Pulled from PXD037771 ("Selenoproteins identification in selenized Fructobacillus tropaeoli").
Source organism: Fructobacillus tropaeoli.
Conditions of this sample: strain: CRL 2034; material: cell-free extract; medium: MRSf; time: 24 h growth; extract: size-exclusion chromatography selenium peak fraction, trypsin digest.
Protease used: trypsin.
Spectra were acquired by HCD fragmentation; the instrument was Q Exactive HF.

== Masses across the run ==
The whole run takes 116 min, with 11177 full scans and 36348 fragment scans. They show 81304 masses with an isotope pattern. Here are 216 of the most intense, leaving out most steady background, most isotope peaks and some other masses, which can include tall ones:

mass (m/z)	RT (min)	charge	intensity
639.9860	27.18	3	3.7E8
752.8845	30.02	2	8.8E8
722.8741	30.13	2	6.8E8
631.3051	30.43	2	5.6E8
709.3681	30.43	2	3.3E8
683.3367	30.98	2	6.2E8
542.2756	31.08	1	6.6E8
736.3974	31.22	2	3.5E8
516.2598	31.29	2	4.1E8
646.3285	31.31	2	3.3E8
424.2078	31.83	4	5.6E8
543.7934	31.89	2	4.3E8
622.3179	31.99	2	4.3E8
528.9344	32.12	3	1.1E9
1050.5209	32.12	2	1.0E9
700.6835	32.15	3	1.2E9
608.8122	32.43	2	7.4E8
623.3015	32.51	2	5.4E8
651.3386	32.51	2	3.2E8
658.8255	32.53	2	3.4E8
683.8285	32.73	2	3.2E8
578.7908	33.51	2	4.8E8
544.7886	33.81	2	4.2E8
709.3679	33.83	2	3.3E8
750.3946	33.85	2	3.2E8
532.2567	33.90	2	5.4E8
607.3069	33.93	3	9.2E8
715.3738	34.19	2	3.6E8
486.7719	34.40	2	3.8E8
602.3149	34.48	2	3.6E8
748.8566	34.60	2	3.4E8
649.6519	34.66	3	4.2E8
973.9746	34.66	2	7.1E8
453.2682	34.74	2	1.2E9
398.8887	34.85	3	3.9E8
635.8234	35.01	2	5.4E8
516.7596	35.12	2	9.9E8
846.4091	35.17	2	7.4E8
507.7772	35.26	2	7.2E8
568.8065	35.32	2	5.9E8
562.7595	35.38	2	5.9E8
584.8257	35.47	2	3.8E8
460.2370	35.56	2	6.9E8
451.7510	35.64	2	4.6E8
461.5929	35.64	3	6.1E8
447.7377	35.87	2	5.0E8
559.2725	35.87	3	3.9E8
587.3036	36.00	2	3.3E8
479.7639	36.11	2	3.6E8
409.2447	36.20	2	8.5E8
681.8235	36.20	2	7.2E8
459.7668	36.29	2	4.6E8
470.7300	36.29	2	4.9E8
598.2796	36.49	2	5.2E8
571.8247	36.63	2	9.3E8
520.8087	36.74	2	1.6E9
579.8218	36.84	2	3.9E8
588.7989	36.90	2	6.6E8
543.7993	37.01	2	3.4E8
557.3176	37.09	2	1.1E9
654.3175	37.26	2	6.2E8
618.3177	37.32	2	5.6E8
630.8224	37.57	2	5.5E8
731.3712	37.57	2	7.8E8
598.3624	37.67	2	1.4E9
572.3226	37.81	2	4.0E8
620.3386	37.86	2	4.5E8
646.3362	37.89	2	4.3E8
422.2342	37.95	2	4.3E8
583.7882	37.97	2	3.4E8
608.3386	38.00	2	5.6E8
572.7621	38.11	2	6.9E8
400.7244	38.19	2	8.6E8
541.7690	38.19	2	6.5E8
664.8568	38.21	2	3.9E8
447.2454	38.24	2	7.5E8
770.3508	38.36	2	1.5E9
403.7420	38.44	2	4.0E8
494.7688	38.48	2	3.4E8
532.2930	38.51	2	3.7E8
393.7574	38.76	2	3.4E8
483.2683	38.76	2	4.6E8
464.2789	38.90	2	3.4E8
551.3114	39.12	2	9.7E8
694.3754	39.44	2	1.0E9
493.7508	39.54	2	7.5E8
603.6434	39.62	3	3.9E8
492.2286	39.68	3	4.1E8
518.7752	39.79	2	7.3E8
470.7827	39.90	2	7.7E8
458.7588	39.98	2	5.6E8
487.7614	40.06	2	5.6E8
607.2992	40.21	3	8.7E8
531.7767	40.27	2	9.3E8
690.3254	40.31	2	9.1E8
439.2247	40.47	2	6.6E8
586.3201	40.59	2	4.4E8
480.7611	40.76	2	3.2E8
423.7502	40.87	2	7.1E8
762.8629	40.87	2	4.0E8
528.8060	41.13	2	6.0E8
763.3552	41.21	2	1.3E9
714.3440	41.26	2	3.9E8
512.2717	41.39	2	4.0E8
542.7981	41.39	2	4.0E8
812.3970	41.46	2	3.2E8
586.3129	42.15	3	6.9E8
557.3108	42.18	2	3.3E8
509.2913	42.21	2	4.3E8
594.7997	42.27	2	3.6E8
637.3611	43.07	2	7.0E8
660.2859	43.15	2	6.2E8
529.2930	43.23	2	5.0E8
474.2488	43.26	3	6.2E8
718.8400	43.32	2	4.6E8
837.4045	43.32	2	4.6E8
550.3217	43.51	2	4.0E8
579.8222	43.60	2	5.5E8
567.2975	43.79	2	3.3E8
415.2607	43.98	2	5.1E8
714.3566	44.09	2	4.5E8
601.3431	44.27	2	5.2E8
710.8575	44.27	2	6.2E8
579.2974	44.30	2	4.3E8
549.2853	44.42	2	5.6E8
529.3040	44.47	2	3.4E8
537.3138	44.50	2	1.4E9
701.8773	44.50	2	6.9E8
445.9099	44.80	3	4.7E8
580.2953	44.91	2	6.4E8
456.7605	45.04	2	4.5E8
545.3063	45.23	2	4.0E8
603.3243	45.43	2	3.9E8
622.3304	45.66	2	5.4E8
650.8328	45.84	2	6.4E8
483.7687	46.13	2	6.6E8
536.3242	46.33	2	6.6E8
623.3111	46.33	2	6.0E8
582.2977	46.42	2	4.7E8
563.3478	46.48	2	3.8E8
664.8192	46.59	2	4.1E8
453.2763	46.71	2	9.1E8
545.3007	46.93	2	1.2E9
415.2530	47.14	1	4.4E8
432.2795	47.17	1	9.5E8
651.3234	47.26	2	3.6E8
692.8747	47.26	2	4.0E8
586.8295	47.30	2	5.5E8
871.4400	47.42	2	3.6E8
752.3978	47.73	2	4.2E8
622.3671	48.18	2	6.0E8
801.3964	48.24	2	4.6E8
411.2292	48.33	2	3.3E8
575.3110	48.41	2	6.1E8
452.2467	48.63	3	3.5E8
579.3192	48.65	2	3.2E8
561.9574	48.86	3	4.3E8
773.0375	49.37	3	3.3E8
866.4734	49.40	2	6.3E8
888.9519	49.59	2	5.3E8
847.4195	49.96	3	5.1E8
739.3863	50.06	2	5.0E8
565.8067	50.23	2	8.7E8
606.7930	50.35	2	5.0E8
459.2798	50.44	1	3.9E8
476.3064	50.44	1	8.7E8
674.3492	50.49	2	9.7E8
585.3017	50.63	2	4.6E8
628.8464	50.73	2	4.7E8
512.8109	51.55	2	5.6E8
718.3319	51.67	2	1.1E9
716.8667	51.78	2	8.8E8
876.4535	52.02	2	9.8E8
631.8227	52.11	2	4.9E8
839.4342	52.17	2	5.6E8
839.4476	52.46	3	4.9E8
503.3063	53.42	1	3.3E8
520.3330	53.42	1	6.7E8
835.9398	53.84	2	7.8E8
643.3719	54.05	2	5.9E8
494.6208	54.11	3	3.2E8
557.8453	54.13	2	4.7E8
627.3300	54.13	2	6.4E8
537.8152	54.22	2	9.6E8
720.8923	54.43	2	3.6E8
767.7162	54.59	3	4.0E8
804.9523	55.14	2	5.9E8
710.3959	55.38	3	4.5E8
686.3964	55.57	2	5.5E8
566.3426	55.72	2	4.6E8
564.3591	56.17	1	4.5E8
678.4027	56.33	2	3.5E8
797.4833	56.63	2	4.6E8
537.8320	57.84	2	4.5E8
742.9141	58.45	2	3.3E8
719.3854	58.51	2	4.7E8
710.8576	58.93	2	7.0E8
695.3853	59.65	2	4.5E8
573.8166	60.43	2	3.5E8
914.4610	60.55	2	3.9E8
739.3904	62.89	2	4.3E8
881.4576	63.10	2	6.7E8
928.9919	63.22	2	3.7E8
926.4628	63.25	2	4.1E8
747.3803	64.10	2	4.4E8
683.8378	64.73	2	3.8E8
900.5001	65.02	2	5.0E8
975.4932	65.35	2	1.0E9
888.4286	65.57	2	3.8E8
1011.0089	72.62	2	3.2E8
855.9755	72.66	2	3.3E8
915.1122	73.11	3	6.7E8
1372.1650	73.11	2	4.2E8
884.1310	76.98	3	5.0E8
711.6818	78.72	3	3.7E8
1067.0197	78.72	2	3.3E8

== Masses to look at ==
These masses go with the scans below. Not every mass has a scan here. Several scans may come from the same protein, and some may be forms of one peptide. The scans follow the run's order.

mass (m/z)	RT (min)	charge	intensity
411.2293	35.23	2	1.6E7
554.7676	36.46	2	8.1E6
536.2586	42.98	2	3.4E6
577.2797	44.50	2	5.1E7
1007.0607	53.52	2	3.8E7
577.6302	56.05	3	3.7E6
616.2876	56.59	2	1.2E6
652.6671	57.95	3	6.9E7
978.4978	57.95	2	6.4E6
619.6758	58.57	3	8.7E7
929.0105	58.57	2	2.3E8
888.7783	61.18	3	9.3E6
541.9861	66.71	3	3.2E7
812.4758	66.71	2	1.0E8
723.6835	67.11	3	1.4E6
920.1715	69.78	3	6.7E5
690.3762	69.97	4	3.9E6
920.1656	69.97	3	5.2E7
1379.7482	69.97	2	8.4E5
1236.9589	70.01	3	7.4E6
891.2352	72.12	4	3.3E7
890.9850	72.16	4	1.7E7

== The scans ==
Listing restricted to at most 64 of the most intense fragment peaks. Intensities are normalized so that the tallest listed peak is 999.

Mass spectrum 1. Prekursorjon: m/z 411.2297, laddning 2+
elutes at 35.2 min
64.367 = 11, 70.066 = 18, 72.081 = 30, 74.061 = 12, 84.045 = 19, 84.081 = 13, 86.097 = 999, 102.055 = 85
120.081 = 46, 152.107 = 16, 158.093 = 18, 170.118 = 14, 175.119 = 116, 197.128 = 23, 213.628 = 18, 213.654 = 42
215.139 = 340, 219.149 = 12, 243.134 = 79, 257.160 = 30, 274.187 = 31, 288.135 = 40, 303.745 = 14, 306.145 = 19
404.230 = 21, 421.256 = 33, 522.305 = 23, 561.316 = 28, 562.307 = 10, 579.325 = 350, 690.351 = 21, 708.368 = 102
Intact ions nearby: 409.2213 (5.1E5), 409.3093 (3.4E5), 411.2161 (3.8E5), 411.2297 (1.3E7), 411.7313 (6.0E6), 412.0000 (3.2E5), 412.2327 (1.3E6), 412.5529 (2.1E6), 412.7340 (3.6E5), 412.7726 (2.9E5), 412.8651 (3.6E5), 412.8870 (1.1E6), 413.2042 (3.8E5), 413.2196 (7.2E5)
Shortlist:
#1 LEGTFVR | very strong
Peak identities: 72.081 is V immonium; 74.061 is T immonium; 84.045 is E-H2O immonium; 86.097 is L/I immonium; 102.055 is E immonium; 120.081 is F immonium; 158.093 is y1-NH3; 175.119 is y1; 215.139 is a2; 243.134 is b2; 257.160 is y2-NH3; 274.187 is y2; 288.135 is internal GTF-H2O; 306.145 is internal GTF; 404.230 is y3-NH3; 421.256 is y3; 522.305 is y4; 561.316 is y5-H2O; 579.325 is y5; 690.351 is y6-H2O; 708.368 is y6

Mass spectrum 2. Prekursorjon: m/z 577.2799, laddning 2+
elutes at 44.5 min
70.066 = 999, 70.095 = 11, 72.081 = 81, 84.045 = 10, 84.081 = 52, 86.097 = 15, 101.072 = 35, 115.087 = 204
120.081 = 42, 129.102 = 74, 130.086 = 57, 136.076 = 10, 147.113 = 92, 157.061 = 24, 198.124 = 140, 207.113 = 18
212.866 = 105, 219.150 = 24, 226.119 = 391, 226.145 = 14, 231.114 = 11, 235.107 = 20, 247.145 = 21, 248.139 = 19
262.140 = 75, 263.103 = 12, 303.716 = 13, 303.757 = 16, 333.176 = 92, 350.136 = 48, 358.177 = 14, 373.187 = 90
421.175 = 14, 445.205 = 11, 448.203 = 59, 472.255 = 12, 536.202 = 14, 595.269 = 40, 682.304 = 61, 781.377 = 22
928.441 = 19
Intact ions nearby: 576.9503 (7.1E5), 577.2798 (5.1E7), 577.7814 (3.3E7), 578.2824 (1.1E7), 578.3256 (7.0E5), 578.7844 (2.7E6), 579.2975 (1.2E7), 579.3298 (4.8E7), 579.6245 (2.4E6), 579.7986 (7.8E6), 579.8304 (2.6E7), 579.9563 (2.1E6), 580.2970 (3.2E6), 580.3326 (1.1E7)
Shortlist:
#1 PQFVSFDADK | very strong
Peak identities: 70.066 is P immonium; 72.081 is V immonium; 84.045 is Q-NH3 immonium; 84.081 is K-NH3 immonium; 101.072 is Q immonium; 120.081 is F immonium; 129.102 is y1-H2O; 130.086 is y1-NH3; 147.113 is y1; 198.124 is a2; 207.113 is internal SF-CO; 219.150 is internal FV-CO; 226.119 is b2; 235.107 is internal SF; 247.145 is internal FV; 262.140 is y2; 263.103 is internal FD; 333.176 is y3; 350.136 is internal SFD; 373.187 is b3; 421.175 is internal SFDA; 448.203 is y4; 472.255 is b4; 595.269 is y5; 682.304 is y6; 781.377 is y7; 928.441 is y8

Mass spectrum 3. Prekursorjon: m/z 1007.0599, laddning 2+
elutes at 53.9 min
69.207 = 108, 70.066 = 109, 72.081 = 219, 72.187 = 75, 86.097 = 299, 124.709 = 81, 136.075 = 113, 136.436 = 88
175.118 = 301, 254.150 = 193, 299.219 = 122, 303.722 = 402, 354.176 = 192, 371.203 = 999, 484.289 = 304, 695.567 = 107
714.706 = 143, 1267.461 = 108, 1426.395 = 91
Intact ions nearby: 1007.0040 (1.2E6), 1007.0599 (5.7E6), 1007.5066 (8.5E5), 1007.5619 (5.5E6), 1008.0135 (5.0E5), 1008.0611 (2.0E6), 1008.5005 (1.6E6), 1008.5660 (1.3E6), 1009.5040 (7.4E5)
Shortlist:
#1 RVDIPSYEVVPGQVISVR | weak
Peak identities: 70.066 is P immonium; 72.081 is V immonium; 86.097 is L/I immonium; 136.075 is Y immonium; 175.118 is y1; 254.150 is internal VPG; 354.176 is b3-NH3; 371.203 is b3; 484.289 is b4

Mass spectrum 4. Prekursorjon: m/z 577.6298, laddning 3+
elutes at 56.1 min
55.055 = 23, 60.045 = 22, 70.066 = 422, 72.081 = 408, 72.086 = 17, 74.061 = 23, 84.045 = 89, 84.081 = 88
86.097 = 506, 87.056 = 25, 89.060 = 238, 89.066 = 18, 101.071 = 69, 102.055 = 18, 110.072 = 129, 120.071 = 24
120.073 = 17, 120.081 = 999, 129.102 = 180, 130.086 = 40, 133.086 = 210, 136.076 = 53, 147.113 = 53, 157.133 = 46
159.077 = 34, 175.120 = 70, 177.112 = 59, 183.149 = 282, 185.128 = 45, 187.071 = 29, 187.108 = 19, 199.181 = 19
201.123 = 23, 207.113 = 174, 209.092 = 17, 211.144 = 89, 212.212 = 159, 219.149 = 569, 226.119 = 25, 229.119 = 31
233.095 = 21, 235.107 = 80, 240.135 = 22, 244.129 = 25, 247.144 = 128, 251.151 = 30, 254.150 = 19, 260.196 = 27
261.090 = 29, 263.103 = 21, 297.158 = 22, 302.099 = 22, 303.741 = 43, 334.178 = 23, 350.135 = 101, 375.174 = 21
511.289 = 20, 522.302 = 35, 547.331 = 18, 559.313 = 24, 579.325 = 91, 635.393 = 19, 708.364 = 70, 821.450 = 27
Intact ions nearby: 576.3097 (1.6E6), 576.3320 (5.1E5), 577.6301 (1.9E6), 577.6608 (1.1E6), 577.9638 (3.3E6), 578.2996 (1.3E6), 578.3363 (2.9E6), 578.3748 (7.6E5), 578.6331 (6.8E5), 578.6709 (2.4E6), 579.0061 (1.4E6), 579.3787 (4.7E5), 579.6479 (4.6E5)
Relative to scan 1, the neutral mass is about 909.42 Da heavier. Shared peaks include scan 1's y1, y4, y5 and y6.
Shortlist:
#1 FVSFDADKLEGTFVR | moderate
Peak identities: 60.045 is S immonium; 72.081 is V immonium; 74.061 is T immonium; 84.045 is E-H2O immonium; 84.081 is K-NH3 immonium; 86.097 is L/I immonium; 102.055 is E immonium; 120.081 is F immonium; 159.077 is internal GT; 175.120 is y1; 187.071 is internal DA; 187.108 is internal VS; 207.113 is internal SF-CO; 219.149 is a2; 235.107 is internal SF; 244.129 is internal DK; 247.144 is b2; 263.103 is internal FD; 302.099 is internal DAD; 334.178 is b3; 350.135 is internal SFD; 522.302 is y4; 559.313 is y10-H2O++; 579.325 is y5; 708.364 is y6; 821.450 is y7

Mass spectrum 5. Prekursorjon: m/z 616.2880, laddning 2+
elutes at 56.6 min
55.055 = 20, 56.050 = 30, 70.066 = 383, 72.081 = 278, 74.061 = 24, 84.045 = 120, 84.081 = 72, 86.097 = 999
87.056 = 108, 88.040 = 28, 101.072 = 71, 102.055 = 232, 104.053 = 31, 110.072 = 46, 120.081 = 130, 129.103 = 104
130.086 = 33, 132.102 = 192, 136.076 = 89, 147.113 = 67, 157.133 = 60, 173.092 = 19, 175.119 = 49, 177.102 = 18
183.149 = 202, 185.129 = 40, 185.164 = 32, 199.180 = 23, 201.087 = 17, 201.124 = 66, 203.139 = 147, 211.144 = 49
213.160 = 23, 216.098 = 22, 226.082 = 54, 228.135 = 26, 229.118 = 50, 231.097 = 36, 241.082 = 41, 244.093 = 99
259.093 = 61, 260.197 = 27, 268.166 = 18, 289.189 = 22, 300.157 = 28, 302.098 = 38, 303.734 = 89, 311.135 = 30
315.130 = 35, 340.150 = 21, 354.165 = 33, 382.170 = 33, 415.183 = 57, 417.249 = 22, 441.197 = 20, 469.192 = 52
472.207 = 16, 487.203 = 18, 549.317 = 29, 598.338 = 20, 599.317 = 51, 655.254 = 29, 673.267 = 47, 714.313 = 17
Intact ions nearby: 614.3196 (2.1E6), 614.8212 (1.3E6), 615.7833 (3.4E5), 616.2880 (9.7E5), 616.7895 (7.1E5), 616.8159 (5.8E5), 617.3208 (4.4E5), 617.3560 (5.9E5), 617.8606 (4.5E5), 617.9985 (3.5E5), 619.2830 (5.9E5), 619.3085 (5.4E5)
Shortlist:
#1 EELDADINEAL | very strong
Peak identities: 84.045 is E-H2O immonium; 86.097 is L/I immonium; 87.056 is N immonium; 88.040 is D immonium; 102.055 is a1; 132.102 is y1; 185.129 is y2-H2O; 203.139 is y2; 231.097 is a2; 241.082 is b2-H2O; 259.093 is b2; 300.157 is internal LDA; 302.098 is internal DAD; 315.130 is internal NEA; 354.165 is b3-H2O; 415.183 is internal LDAD; 469.192 is b4-H2O; 472.207 is internal DINE; 487.203 is b4; 655.254 is b6-H2O; 673.267 is b6

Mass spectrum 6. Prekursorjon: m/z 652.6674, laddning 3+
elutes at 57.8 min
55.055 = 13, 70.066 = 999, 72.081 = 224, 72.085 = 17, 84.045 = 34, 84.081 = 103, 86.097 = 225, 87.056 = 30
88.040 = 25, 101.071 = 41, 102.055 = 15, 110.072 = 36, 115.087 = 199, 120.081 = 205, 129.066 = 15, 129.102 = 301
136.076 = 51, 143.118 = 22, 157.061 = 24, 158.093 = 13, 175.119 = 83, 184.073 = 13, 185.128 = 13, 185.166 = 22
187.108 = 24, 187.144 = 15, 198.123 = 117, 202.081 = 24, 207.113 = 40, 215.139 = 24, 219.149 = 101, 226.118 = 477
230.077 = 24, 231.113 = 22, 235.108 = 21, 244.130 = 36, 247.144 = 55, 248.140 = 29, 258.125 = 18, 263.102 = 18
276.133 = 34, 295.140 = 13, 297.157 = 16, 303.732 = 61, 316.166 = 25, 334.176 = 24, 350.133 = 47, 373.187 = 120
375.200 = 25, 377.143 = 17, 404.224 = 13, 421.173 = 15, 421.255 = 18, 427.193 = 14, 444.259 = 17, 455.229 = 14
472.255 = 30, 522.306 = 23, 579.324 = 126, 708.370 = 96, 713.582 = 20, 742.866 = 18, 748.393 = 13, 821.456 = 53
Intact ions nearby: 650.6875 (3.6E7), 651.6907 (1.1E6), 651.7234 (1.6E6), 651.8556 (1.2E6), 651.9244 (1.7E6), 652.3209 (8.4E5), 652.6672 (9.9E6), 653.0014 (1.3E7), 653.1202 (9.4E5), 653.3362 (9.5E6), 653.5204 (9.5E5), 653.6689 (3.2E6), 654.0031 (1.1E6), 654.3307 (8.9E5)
Against scan 2, this peptide measures about 802.44 Da heavier. Recurring here: that scan's b2, b3 and b4.
Shortlist:
#1 PQFVSFDADKLEGTFVR | very strong
Peak identities: 70.066 is P immonium; 72.081 is V immonium; 84.045 is E-H2O immonium; 84.081 is K-NH3 immonium; 86.097 is L/I immonium; 88.040 is D immonium; 101.071 is Q immonium; 102.055 is E immonium; 120.081 is F immonium; 158.093 is y1-NH3; 175.119 is y1; 187.108 is internal VS; 198.123 is a2; 207.113 is internal SF-CO; 219.149 is internal FV-CO; 226.118 is b2; 235.108 is internal SF; 244.130 is internal DK; 247.144 is internal FV; 248.140 is internal QF-CO; 263.102 is internal FD; 276.133 is internal QF; 316.166 is internal FVS-H2O; 334.176 is internal FVS; 350.133 is internal SFD; 373.187 is b3; 375.200 is internal QFV; 421.173 is internal SFDA; 421.255 is y3; 444.259 is a4; 455.229 is b4-NH3; 472.255 is b4; 522.306 is y4; 579.324 is y5; 708.370 is y6; 742.866 is y13++; 821.456 is y7

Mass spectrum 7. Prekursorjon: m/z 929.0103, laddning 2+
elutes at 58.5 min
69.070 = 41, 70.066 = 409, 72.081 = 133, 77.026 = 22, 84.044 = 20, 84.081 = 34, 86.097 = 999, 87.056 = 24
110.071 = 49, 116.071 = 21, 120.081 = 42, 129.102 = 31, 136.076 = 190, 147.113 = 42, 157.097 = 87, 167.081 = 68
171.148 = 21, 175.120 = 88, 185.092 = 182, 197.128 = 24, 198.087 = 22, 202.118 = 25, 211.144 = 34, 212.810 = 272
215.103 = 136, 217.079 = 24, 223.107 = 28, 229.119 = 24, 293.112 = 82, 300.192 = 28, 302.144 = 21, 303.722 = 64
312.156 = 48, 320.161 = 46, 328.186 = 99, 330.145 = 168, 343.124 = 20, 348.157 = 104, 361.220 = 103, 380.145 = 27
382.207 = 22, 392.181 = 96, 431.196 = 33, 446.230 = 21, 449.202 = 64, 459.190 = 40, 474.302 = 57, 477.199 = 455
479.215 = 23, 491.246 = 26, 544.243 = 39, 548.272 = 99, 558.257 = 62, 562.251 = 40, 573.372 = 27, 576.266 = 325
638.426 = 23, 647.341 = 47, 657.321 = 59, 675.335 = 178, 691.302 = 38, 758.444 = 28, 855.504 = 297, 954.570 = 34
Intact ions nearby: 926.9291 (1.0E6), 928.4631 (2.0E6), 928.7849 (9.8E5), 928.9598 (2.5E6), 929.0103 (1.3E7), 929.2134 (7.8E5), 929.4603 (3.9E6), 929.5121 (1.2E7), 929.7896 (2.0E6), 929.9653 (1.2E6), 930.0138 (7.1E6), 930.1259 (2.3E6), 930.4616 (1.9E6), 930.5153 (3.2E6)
Shortlist:
#1 VDIPSYEVVPGQVISVR | very strong
Peak identities: 70.066 is P immonium; 72.081 is V immonium; 84.044 is E-H2O immonium; 86.097 is L/I immonium; 136.076 is Y immonium; 157.097 is internal PS-CO; 167.081 is internal PS-H2O; 175.120 is y1; 185.092 is internal PS; 197.128 is internal VP; 211.144 is internal IP; 215.103 is b2; 229.119 is internal DI; 293.112 is internal YE; 300.192 is a3; 328.186 is b3; 330.145 is internal PSY-H2O; 348.157 is internal PSY; 361.220 is y3; 380.145 is internal SYE; 382.207 is internal VPGQ; 392.181 is internal YEV; 474.302 is y4; 477.199 is internal PSYE; 479.215 is internal SYEV; 491.246 is internal YEVV; 573.372 is y5; 576.266 is internal PSYEV; 647.341 is a6; 657.321 is b6-H2O; 675.335 is b6; 758.444 is y7; 855.504 is y8; 954.570 is y9

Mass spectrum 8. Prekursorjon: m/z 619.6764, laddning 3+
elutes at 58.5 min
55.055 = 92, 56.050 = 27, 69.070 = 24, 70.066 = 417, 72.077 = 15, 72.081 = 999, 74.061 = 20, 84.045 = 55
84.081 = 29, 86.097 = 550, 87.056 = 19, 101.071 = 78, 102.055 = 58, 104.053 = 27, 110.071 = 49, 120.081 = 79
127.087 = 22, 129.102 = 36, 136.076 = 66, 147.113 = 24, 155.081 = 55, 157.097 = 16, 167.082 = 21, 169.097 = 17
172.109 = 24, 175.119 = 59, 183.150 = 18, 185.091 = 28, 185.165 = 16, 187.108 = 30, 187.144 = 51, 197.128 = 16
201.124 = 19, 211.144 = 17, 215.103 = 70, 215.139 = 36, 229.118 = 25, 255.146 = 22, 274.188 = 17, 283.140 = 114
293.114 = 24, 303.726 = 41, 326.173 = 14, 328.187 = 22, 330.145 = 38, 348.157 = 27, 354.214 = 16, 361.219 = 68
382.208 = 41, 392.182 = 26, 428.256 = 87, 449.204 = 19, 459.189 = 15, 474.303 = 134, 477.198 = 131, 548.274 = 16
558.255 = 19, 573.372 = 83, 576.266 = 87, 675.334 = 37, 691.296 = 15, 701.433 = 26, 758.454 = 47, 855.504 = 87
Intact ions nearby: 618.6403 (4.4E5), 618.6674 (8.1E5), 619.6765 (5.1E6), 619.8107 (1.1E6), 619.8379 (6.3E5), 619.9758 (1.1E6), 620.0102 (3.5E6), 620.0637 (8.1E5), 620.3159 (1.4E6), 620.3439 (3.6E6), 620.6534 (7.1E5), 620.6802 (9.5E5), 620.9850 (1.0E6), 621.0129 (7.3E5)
Same neutral mass as scan 7, at another charge and at about the same time. The peaks in common include that scan's b3, b6, y1, y3, y4, y5, y7 and y8.
Shortlist:
#1 VDIPSYEVVPGQVISVR | very strong
Peak identities: 70.066 is P immonium; 72.081 is V immonium; 84.045 is E-H2O immonium; 86.097 is L/I immonium; 101.071 is Q immonium; 102.055 is E immonium; 127.087 is internal PG-CO; 136.076 is Y immonium; 155.081 is internal PG; 157.097 is internal PS-CO; 167.082 is internal PS-H2O; 172.109 is y3-H2O++; 175.119 is y1; 183.150 is internal IP-CO; 185.091 is internal PS; 187.108 is a2; 197.128 is internal VP; 201.124 is internal IS; 211.144 is internal IP; 215.103 is b2; 229.118 is internal DI; 274.188 is y2; 283.140 is internal PGQ; 293.114 is internal YE; 326.173 is internal DIP; 328.187 is b3; 330.145 is internal PSY-H2O; 348.157 is internal PSY; 361.219 is y3; 382.208 is internal VPGQ; 392.182 is internal YEV; 428.256 is y8++; 474.303 is y4; 477.198 is internal PSYE; 573.372 is y5; 576.266 is internal PSYEV; 675.334 is b6; 701.433 is y6; 758.454 is y7; 855.504 is y8

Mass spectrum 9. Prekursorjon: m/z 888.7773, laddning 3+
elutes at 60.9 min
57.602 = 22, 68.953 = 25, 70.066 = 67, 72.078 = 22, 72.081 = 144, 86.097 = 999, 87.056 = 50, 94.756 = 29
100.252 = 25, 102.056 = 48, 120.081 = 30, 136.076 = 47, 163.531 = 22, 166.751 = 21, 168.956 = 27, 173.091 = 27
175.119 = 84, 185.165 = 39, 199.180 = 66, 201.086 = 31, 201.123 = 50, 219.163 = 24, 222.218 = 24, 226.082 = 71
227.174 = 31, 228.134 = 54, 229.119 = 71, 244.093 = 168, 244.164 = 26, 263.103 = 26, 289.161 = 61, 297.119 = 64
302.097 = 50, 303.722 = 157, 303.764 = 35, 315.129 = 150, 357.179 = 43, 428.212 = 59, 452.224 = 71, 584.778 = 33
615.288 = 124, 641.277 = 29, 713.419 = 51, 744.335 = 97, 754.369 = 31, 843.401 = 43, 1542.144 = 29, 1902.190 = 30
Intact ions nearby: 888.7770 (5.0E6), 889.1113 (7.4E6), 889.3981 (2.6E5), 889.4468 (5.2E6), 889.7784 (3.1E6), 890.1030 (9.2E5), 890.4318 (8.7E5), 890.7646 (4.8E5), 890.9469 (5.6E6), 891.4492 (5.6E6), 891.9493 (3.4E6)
Shortlist:
#1 LPEREELDADINEALIVEYYNR | strong
Peak identities: 70.066 is P immonium; 72.081 is V immonium; 86.097 is L/I immonium; 87.056 is N immonium; 102.056 is E immonium; 136.076 is Y immonium; 173.091 is internal EA-CO; 175.119 is y1; 199.180 is internal LI-CO; 201.086 is internal EA; 201.123 is internal LD-CO; 226.082 is internal NE-H2O; 227.174 is internal LI; 228.134 is internal IN; 229.119 is internal LD; 244.093 is internal NE; 289.161 is y2; 297.119 is internal NEA-H2O; 302.097 is internal DAD; 315.129 is internal NEA; 357.179 is internal INE; 428.212 is internal INEA; 452.224 is y3; 584.778 is b10++; 615.288 is y4; 744.335 is y5; 754.369 is b6; 843.401 is y6

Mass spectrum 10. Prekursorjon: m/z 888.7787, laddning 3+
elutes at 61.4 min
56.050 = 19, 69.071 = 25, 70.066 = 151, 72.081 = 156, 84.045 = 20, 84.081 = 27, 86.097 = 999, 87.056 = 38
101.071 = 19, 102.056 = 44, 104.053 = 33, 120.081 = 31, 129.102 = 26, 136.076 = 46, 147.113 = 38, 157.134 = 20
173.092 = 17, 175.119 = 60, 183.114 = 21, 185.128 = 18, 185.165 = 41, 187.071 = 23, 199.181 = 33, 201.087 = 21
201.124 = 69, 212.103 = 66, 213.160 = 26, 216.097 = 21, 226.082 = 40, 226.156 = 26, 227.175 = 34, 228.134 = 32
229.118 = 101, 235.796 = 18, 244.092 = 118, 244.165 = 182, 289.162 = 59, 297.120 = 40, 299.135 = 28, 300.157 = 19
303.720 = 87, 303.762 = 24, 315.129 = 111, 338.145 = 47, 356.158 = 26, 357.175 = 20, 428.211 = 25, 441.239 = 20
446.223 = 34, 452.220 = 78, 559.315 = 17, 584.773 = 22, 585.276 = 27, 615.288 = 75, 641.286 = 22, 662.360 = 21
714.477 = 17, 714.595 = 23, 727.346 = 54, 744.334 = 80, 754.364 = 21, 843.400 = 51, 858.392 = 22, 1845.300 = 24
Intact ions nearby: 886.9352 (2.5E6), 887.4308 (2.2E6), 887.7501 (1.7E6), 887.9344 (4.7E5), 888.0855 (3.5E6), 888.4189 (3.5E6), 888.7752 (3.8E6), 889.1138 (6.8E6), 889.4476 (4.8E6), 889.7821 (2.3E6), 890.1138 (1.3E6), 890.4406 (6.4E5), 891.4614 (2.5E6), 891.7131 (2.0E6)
The same precursor as scan 9 and at about the same time. The peaks in common include that scan's b6, b10++, y1, y2, y3, y4, y5 and y6.
Shortlist:
#1 LPEREELDADINEALIVEYYNR | strong
Peak identities: 70.066 is P immonium; 72.081 is V immonium; 84.045 is E-H2O immonium; 86.097 is L/I immonium; 87.056 is N immonium; 102.056 is E immonium; 136.076 is Y immonium; 157.134 is internal AL-CO; 173.092 is internal EA-CO; 175.119 is y1; 185.128 is internal AL; 185.165 is internal IV-CO; 187.071 is internal DA; 199.181 is internal LI-CO; 201.087 is internal EA; 201.124 is internal LD-CO; 213.160 is internal IV; 216.097 is internal NE-CO; 226.082 is internal NE-H2O; 227.175 is internal LI; 228.134 is internal IN; 229.118 is internal LD; 244.092 is internal NE; 289.162 is y2; 297.120 is internal NEA-H2O; 300.157 is internal LDA; 315.129 is internal NEA; 357.175 is internal INE; 428.211 is internal INEA; 452.220 is y3; 584.773 is b10++; 585.276 is b10++ 13C; 615.288 is y4; 641.286 is internal PEREE; 744.334 is y5; 754.364 is b6; 843.400 is y6

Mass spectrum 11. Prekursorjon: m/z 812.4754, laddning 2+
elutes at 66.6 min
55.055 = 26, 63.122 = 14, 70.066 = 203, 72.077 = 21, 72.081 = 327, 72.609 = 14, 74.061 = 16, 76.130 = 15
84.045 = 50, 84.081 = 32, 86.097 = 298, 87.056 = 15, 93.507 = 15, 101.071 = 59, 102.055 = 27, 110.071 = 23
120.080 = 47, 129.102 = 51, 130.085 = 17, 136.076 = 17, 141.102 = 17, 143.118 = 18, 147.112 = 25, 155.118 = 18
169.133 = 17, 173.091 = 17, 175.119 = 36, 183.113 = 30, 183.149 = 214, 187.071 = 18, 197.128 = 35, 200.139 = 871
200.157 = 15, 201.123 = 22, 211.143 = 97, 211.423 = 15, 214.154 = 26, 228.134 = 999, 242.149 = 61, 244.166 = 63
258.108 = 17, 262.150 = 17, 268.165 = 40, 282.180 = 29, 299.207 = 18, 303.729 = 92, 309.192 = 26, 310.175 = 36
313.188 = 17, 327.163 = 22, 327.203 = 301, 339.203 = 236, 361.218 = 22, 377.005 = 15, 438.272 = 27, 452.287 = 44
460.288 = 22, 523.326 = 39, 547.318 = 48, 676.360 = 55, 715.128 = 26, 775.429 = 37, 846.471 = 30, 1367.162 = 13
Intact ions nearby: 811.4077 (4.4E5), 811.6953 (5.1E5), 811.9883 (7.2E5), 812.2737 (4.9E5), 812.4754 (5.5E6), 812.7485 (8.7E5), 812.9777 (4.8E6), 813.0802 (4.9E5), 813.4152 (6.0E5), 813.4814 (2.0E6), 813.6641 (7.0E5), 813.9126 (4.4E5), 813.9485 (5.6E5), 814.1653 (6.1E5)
Shortlist:
#1 NIVPIQIAVESVVSR | very strong
Peak identities: 70.066 is P immonium; 72.081 is V immonium; 84.045 is E-H2O immonium; 86.097 is L/I immonium; 87.056 is a1; 101.071 is Q immonium; 102.055 is E immonium; 169.133 is internal VP-CO; 175.119 is y1; 183.149 is internal PI-CO; 197.128 is internal VP; 200.139 is a2; 211.143 is internal PI; 214.154 is internal IQ-CO; 228.134 is b2; 242.149 is internal IQ; 262.150 is y2; 299.207 is a3; 309.192 is b3-H2O; 310.175 is b3-NH3; 313.188 is internal QIA; 327.203 is b3; 339.203 is internal PIQ; 361.218 is y3; 438.272 is internal VPIQ; 452.287 is internal PIQI; 460.288 is y4; 523.326 is internal PIQIA; 547.318 is y5; 676.360 is y6; 775.429 is y7; 846.471 is y8

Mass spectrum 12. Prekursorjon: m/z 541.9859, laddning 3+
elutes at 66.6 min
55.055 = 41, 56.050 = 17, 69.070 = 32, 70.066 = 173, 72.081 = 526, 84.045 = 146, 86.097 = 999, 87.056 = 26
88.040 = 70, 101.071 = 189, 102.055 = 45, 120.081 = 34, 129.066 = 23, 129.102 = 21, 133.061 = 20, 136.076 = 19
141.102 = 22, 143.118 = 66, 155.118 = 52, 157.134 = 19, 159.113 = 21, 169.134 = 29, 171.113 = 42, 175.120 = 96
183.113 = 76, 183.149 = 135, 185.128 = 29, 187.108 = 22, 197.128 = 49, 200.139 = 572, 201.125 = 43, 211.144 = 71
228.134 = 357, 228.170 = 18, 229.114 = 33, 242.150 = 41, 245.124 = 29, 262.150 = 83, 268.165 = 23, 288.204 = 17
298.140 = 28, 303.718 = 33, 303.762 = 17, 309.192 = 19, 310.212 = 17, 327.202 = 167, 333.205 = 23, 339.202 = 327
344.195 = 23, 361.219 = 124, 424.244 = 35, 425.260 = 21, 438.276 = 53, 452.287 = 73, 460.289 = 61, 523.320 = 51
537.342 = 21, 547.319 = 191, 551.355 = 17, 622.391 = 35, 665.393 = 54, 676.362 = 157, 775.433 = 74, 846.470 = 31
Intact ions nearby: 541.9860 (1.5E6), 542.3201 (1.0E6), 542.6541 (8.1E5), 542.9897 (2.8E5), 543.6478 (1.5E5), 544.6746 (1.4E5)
Same neutral mass as scan 11, in a different charge state and at about the same time. The peaks in common include that scan's y1, y2, y3, y4, y5, y6, y7 and y8.
Shortlist:
#1 NIVPIQIAVESVVSR | very strong
Peak identities: 70.066 is P immonium; 72.081 is V immonium; 84.045 is E-H2O immonium; 86.097 is L/I immonium; 87.056 is a1; 101.071 is Q immonium; 102.055 is E immonium; 143.118 is internal AV-CO; 157.134 is internal IA-CO; 159.113 is internal SV-CO; 169.134 is internal VP-CO; 171.113 is internal AV; 175.120 is y1; 183.149 is internal PI-CO; 185.128 is internal IA; 187.108 is internal SV; 197.128 is internal VP; 200.139 is a2; 211.144 is internal PI; 228.134 is b2; 242.150 is internal IQ; 245.124 is y2-NH3; 262.150 is y2; 309.192 is b3-H2O; 310.212 is internal IVP; 327.202 is b3; 339.202 is internal PIQ; 344.195 is y3-NH3; 361.219 is y3; 452.287 is internal PIQI; 460.289 is y4; 523.320 is internal PIQIA; 537.342 is b5; 547.319 is y5; 622.391 is internal PIQIAV; 665.393 is b6; 676.362 is y6; 775.433 is y7; 846.470 is y8

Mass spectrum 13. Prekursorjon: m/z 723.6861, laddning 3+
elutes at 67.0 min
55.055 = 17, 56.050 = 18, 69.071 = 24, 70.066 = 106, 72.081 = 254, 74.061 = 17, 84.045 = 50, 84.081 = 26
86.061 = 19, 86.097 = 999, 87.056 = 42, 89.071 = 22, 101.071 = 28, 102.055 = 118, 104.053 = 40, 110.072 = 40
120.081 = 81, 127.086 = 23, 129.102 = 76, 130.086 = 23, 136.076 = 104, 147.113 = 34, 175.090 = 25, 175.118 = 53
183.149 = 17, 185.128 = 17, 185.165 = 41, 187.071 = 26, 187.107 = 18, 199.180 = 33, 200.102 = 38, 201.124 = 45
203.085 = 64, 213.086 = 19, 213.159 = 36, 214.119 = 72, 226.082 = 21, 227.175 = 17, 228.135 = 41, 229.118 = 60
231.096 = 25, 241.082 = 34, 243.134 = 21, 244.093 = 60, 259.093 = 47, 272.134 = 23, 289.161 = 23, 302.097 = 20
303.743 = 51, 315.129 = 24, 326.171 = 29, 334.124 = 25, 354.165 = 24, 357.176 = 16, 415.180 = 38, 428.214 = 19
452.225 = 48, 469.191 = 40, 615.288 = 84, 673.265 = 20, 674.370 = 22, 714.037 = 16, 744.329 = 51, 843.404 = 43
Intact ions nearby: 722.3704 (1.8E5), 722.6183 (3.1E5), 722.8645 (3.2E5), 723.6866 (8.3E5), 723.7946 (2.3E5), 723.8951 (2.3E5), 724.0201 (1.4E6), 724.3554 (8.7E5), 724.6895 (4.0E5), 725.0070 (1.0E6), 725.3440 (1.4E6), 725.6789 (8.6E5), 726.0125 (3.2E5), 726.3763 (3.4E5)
Against scan 9, the neutral mass is about 495.27 Da lighter. The peaks in common include scan 9's y1, y2, y3, y4, y5 and y6. Shifted by that mass: scan 9's b6 to 259.093 (b2 here).
Shortlist:
#1 EELDADINEALIVEYYNR | strong
Peak identities: 72.081 is V immonium; 84.045 is E-H2O immonium; 86.097 is L/I immonium; 87.056 is N immonium; 102.055 is a1; 136.076 is Y immonium; 175.118 is y1; 185.128 is internal AL; 185.165 is internal IV-CO; 187.071 is internal DA; 199.180 is internal LI-CO; 201.124 is internal LD-CO; 213.159 is internal IV; 226.082 is internal NE-H2O; 227.175 is internal LI; 228.135 is internal IN; 229.118 is internal LD; 231.096 is a2; 241.082 is b2-H2O; 243.134 is internal EL; 244.093 is internal NE; 259.093 is b2; 272.134 is y2-NH3; 289.161 is y2; 302.097 is internal DAD; 315.129 is internal NEA; 354.165 is b3-H2O; 357.176 is internal INE; 415.180 is internal LDAD; 428.214 is internal INEA; 452.225 is y3; 469.191 is b4-H2O; 615.288 is y4; 673.265 is b6; 744.329 is y5; 843.404 is y6

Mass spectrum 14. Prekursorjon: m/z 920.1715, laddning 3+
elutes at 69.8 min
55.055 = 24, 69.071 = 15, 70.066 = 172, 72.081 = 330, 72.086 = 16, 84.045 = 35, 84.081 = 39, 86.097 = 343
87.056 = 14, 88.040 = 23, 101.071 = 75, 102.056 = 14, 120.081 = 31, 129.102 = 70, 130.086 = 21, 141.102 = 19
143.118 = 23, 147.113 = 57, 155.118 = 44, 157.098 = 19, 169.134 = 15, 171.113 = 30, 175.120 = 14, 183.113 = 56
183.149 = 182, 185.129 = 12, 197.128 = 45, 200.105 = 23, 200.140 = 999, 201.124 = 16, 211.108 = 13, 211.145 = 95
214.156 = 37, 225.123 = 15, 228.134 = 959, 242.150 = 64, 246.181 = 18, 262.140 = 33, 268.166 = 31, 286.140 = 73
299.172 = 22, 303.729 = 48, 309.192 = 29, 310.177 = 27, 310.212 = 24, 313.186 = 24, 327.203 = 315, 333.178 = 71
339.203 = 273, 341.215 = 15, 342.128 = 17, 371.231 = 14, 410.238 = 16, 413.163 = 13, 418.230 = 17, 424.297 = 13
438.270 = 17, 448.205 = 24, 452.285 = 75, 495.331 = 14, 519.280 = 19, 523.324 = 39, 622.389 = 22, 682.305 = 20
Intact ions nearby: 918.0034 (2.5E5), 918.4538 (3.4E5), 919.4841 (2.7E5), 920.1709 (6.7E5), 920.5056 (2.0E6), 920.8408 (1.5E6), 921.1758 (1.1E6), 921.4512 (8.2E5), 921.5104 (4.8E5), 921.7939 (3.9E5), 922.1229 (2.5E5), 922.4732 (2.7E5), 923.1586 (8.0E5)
Relative to scan 2, the neutral mass is about 1604.95 Da heavier. Recurring here: that scan's y1, y2, y3, y4 and y6.
Shortlist:
#1 NIVPIQIAVESVVSRPQFVSFDADK | strong
Peak identities: 70.066 is P immonium; 72.081 is V immonium; 84.045 is E-H2O immonium; 84.081 is K-NH3 immonium; 86.097 is L/I immonium; 87.056 is a1; 88.040 is D immonium; 101.071 is Q immonium; 102.056 is E immonium; 120.081 is F immonium; 129.102 is y1-H2O; 130.086 is y1-NH3; 143.118 is internal AV-CO; 147.113 is y1; 169.134 is internal VP-CO; 171.113 is internal AV; 183.149 is internal PI-CO; 185.129 is internal IA; 197.128 is internal VP; 200.140 is a2; 211.108 is b2-NH3; 211.145 is internal PI; 214.156 is internal IQ-CO; 228.134 is b2; 242.150 is internal IQ; 262.140 is y2; 309.192 is b3-H2O; 310.177 is b3-NH3; 310.212 is internal IVP; 313.186 is internal QIA; 327.203 is b3; 333.178 is y3; 339.203 is internal PIQ; 438.270 is internal VPIQ; 448.205 is y4; 452.285 is internal PIQI; 523.324 is internal PIQIA; 622.389 is internal PIQIAV; 682.305 is y6

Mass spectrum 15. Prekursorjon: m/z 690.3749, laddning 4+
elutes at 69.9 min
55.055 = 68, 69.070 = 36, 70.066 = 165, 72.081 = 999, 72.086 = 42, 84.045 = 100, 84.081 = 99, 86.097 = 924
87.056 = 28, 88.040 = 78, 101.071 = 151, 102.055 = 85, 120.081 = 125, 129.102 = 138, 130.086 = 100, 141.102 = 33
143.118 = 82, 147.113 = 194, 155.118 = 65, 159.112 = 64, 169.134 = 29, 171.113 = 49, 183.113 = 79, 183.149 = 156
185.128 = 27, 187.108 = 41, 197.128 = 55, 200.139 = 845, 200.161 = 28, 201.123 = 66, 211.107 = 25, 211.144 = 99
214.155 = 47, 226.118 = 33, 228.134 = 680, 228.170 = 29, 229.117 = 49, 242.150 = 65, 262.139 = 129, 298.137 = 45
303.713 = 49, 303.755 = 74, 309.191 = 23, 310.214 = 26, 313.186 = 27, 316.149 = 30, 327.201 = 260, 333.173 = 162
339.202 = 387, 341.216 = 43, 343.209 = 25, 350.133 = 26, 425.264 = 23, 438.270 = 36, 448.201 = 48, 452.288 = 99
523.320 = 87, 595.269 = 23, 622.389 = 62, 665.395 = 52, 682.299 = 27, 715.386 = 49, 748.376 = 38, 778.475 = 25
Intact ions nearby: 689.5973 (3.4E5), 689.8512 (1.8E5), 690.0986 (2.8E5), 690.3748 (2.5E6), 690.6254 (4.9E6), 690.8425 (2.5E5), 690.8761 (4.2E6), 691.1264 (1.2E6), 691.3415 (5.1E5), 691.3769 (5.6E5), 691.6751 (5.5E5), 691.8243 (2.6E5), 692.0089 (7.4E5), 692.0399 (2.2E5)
Same neutral mass as scan 14, at another charge and at about the same time. Shared peaks include scan 14's b2, b3, y1, y2, y3, y4 and y6.
Shortlist:
#1 NIVPIQIAVESVVSRPQFVSFDADK | strong
Peak identities: 70.066 is P immonium; 72.081 is V immonium; 84.045 is E-H2O immonium; 84.081 is K-NH3 immonium; 86.097 is L/I immonium; 87.056 is a1; 88.040 is D immonium; 101.071 is Q immonium; 102.055 is E immonium; 120.081 is F immonium; 129.102 is y1-H2O; 130.086 is y1-NH3; 143.118 is internal AV-CO; 147.113 is y1; 159.112 is internal SV-CO; 169.134 is internal VP-CO; 171.113 is internal AV; 183.149 is internal PI-CO; 185.128 is internal IA; 187.108 is internal SV; 197.128 is internal VP; 200.139 is a2; 201.123 is internal VE-CO; 211.107 is b2-NH3; 211.144 is internal PI; 214.155 is internal IQ-CO; 226.118 is internal PQ; 228.134 is b2; 229.117 is internal VE; 242.150 is internal IQ; 262.139 is y2; 298.137 is y5++; 309.191 is b3-H2O; 310.214 is internal IVP; 313.186 is internal QIA; 316.149 is y3-NH3; 327.201 is b3; 333.173 is y3; 339.202 is internal PIQ; 343.209 is internal VSR; 350.133 is internal SFD; 438.270 is internal VPIQ; 448.201 is y4; 523.320 is internal PIQIA; 595.269 is y5; 622.389 is internal PIQIAV; 665.395 is b6; 682.299 is y6; 748.376 is y13++; 778.475 is b7

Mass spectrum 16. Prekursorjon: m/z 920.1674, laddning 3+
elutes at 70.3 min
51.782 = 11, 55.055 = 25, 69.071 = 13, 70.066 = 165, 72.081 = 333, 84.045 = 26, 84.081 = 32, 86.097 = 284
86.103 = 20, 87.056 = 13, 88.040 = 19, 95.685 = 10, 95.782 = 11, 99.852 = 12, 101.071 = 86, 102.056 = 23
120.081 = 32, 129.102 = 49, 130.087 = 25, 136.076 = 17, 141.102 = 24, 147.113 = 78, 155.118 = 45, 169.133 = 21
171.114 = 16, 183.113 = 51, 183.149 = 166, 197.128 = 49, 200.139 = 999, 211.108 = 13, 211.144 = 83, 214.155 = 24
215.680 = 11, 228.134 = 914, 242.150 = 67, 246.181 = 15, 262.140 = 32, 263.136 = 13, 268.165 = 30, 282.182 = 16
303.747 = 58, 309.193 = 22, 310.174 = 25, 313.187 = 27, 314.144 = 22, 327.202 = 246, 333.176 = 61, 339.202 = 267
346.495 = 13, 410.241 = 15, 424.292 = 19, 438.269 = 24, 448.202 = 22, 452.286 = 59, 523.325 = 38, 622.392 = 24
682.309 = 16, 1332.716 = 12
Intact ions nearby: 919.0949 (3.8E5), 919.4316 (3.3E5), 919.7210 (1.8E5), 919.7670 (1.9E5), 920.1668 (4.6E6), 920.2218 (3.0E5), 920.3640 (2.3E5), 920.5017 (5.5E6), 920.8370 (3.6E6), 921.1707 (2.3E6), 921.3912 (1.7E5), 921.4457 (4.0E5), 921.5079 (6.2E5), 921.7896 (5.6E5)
The same neutral mass as scan 15, in a different charge state and at about the same time. Shared peaks include scan 15's b2, b3, y1, y2, y3, y4 and y6.
Shortlist:
#1 NIVPIQIAVESVVSRPQFVSFDADK | strong
Peak identities: 70.066 is P immonium; 72.081 is V immonium; 84.045 is E-H2O immonium; 84.081 is K-NH3 immonium; 86.097 is L/I immonium; 87.056 is a1; 88.040 is D immonium; 101.071 is Q immonium; 102.056 is E immonium; 120.081 is F immonium; 129.102 is y1-H2O; 130.087 is y1-NH3; 147.113 is y1; 169.133 is internal VP-CO; 171.114 is internal AV; 183.149 is internal PI-CO; 197.128 is internal VP; 200.139 is a2; 211.108 is b2-NH3; 211.144 is internal PI; 214.155 is internal IQ-CO; 228.134 is b2; 242.150 is internal IQ; 262.140 is y2; 309.193 is b3-H2O; 310.174 is b3-NH3; 313.187 is internal QIA; 327.202 is b3; 333.176 is y3; 339.202 is internal PIQ; 438.269 is internal VPIQ; 448.202 is y4; 452.286 is internal PIQI; 523.325 is internal PIQIA; 622.392 is internal PIQIAV; 682.309 is y6

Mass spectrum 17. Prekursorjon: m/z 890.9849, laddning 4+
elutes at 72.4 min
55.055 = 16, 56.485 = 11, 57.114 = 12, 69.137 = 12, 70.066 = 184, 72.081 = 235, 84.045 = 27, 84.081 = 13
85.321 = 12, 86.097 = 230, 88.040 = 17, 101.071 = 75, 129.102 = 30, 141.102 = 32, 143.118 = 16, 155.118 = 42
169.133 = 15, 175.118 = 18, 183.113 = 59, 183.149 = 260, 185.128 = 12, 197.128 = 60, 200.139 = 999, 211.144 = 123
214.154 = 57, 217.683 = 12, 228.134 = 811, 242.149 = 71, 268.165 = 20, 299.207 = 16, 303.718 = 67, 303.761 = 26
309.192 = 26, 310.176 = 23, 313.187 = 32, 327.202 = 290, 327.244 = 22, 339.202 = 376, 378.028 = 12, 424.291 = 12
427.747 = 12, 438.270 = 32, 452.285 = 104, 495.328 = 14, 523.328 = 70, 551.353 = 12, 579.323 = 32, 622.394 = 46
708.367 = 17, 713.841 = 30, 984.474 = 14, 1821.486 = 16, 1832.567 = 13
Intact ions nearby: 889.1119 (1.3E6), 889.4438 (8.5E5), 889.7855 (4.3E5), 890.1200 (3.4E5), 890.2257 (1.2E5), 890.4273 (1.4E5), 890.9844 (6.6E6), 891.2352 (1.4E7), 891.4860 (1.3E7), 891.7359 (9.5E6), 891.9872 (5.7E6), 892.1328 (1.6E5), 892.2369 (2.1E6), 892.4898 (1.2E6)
Compared with scan 6, the neutral mass is about 1604.93 Da heavier. Shared peaks include scan 6's y1, y5 and y6.
Shortlist:
#1 NIVPIQIAVESVVSRPQFVSFDADKLEGTFVR | weak
Peak identities: 70.066 is P immonium; 72.081 is V immonium; 84.045 is E-H2O immonium; 84.081 is K-NH3 immonium; 86.097 is L/I immonium; 88.040 is D immonium; 101.071 is Q immonium; 169.133 is internal VP-CO; 175.118 is y1; 183.149 is internal PI-CO; 185.128 is internal IA; 197.128 is internal VP; 200.139 is a2; 211.144 is internal PI; 214.154 is internal IQ-CO; 228.134 is b2; 242.149 is internal IQ; 299.207 is a3; 309.192 is b3-H2O; 310.176 is b3-NH3; 313.187 is internal QIA; 327.202 is b3; 339.202 is internal PIQ; 438.270 is internal VPIQ; 452.285 is internal PIQI; 579.323 is y5; 622.394 is internal PIQIAV; 708.367 is y6

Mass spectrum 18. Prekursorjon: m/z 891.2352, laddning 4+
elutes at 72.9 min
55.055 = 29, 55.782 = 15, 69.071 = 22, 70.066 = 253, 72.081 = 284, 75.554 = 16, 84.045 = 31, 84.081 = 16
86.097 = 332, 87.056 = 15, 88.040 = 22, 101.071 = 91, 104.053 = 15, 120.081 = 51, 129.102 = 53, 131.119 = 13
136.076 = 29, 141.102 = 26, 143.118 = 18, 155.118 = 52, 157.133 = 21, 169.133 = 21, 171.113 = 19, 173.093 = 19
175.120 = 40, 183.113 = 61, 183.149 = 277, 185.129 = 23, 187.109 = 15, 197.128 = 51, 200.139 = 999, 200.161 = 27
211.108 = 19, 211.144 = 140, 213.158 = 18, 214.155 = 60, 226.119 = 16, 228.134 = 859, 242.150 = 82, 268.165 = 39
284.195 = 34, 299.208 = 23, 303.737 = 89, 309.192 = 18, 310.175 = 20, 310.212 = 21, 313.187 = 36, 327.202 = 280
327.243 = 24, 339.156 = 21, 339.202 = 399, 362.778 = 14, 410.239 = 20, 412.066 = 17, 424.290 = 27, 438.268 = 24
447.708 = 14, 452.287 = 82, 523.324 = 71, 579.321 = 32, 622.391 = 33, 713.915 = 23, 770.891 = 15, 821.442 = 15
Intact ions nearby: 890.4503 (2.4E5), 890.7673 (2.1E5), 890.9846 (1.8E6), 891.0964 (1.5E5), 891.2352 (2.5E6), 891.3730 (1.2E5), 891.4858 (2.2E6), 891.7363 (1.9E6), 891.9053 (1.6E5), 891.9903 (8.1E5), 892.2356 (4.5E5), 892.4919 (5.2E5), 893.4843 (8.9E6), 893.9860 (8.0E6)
Shortlist:
#1 NIVPIQIAVESVVSRPQFVSFDADKLEGTFVR isolated at M+1 | weak
Peak identities: 70.066 is P immonium; 72.081 is V immonium; 84.045 is E-H2O immonium; 84.081 is K-NH3 immonium; 86.097 is L/I immonium; 87.056 is a1; 88.040 is D immonium; 101.071 is Q immonium; 120.081 is F immonium; 143.118 is internal AV-CO; 157.133 is internal IA-CO; 169.133 is internal VP-CO; 171.113 is internal AV; 175.120 is y1; 183.149 is internal PI-CO; 185.129 is internal IA; 187.109 is internal SV; 197.128 is internal VP; 200.139 is a2; 211.108 is b2-NH3; 211.144 is internal PI; 213.158 is internal IV; 214.155 is internal IQ-CO; 226.119 is internal PQ; 228.134 is b2; 242.150 is internal IQ; 284.195 is internal IAV; 299.208 is a3; 309.192 is b3-H2O; 310.175 is b3-NH3; 310.212 is internal IVP; 313.187 is internal QIA; 327.202 is b3; 339.202 is internal PIQ; 438.268 is internal VPIQ; 452.287 is internal PIQI; 523.324 is internal PIQIA; 579.321 is y5; 622.391 is internal PIQIAV; 821.442 is y7

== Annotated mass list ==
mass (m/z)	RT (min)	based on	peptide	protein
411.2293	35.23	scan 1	LEGTFVR	rpsD
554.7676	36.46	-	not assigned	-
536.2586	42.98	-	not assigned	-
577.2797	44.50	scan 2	PQFVSFDADK	rpsD
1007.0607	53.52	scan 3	RVDIPSYEVVPGQVISVR (uncertain)	rpsD, if the peptide is right
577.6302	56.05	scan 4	FVSFDADKLEGTFVR (uncertain)	rpsD, if the peptide is right
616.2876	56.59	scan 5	EELDADINEAL	rpsD
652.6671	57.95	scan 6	PQFVSFDADKLEGTFVR	rpsD
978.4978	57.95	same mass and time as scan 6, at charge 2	PQFVSFDADKLEGTFVR	rpsD
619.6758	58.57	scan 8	VDIPSYEVVPGQVISVR	rpsD
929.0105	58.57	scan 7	VDIPSYEVVPGQVISVR	rpsD
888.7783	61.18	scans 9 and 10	LPEREELDADINEALIVEYYNR	rpsD
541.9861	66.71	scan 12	NIVPIQIAVESVVSR	rpsD
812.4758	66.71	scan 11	NIVPIQIAVESVVSR	rpsD
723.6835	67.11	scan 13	EELDADINEALIVEYYNR	rpsD
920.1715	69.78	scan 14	NIVPIQIAVESVVSRPQFVSFDADK	rpsD
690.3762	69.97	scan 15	NIVPIQIAVESVVSRPQFVSFDADK	rpsD
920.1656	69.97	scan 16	NIVPIQIAVESVVSRPQFVSFDADK	rpsD
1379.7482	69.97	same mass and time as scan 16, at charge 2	NIVPIQIAVESVVSRPQFVSFDADK	rpsD
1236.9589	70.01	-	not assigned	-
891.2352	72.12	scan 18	NIVPIQIAVESVVSRPQFVSFDADKLEGTFVR isolated at M+1 (uncertain)	rpsD, if the peptide is right
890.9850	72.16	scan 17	NIVPIQIAVESVVSRPQFVSFDADKLEGTFVR (uncertain)	rpsD, if the peptide is right

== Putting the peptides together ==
- Scans 1, 2, 5, 6, 7, 8, 9, 10, 11, 12, 13, 14, 15 and 16: 9 peptides of Small ribosomal subunit protein uS4 (rpsD, A0A3F3HEL2). These scans cover residues 127-143 and 148-201 of its 203 residues. Scans 3, 4, 17 and 18 may belong here too.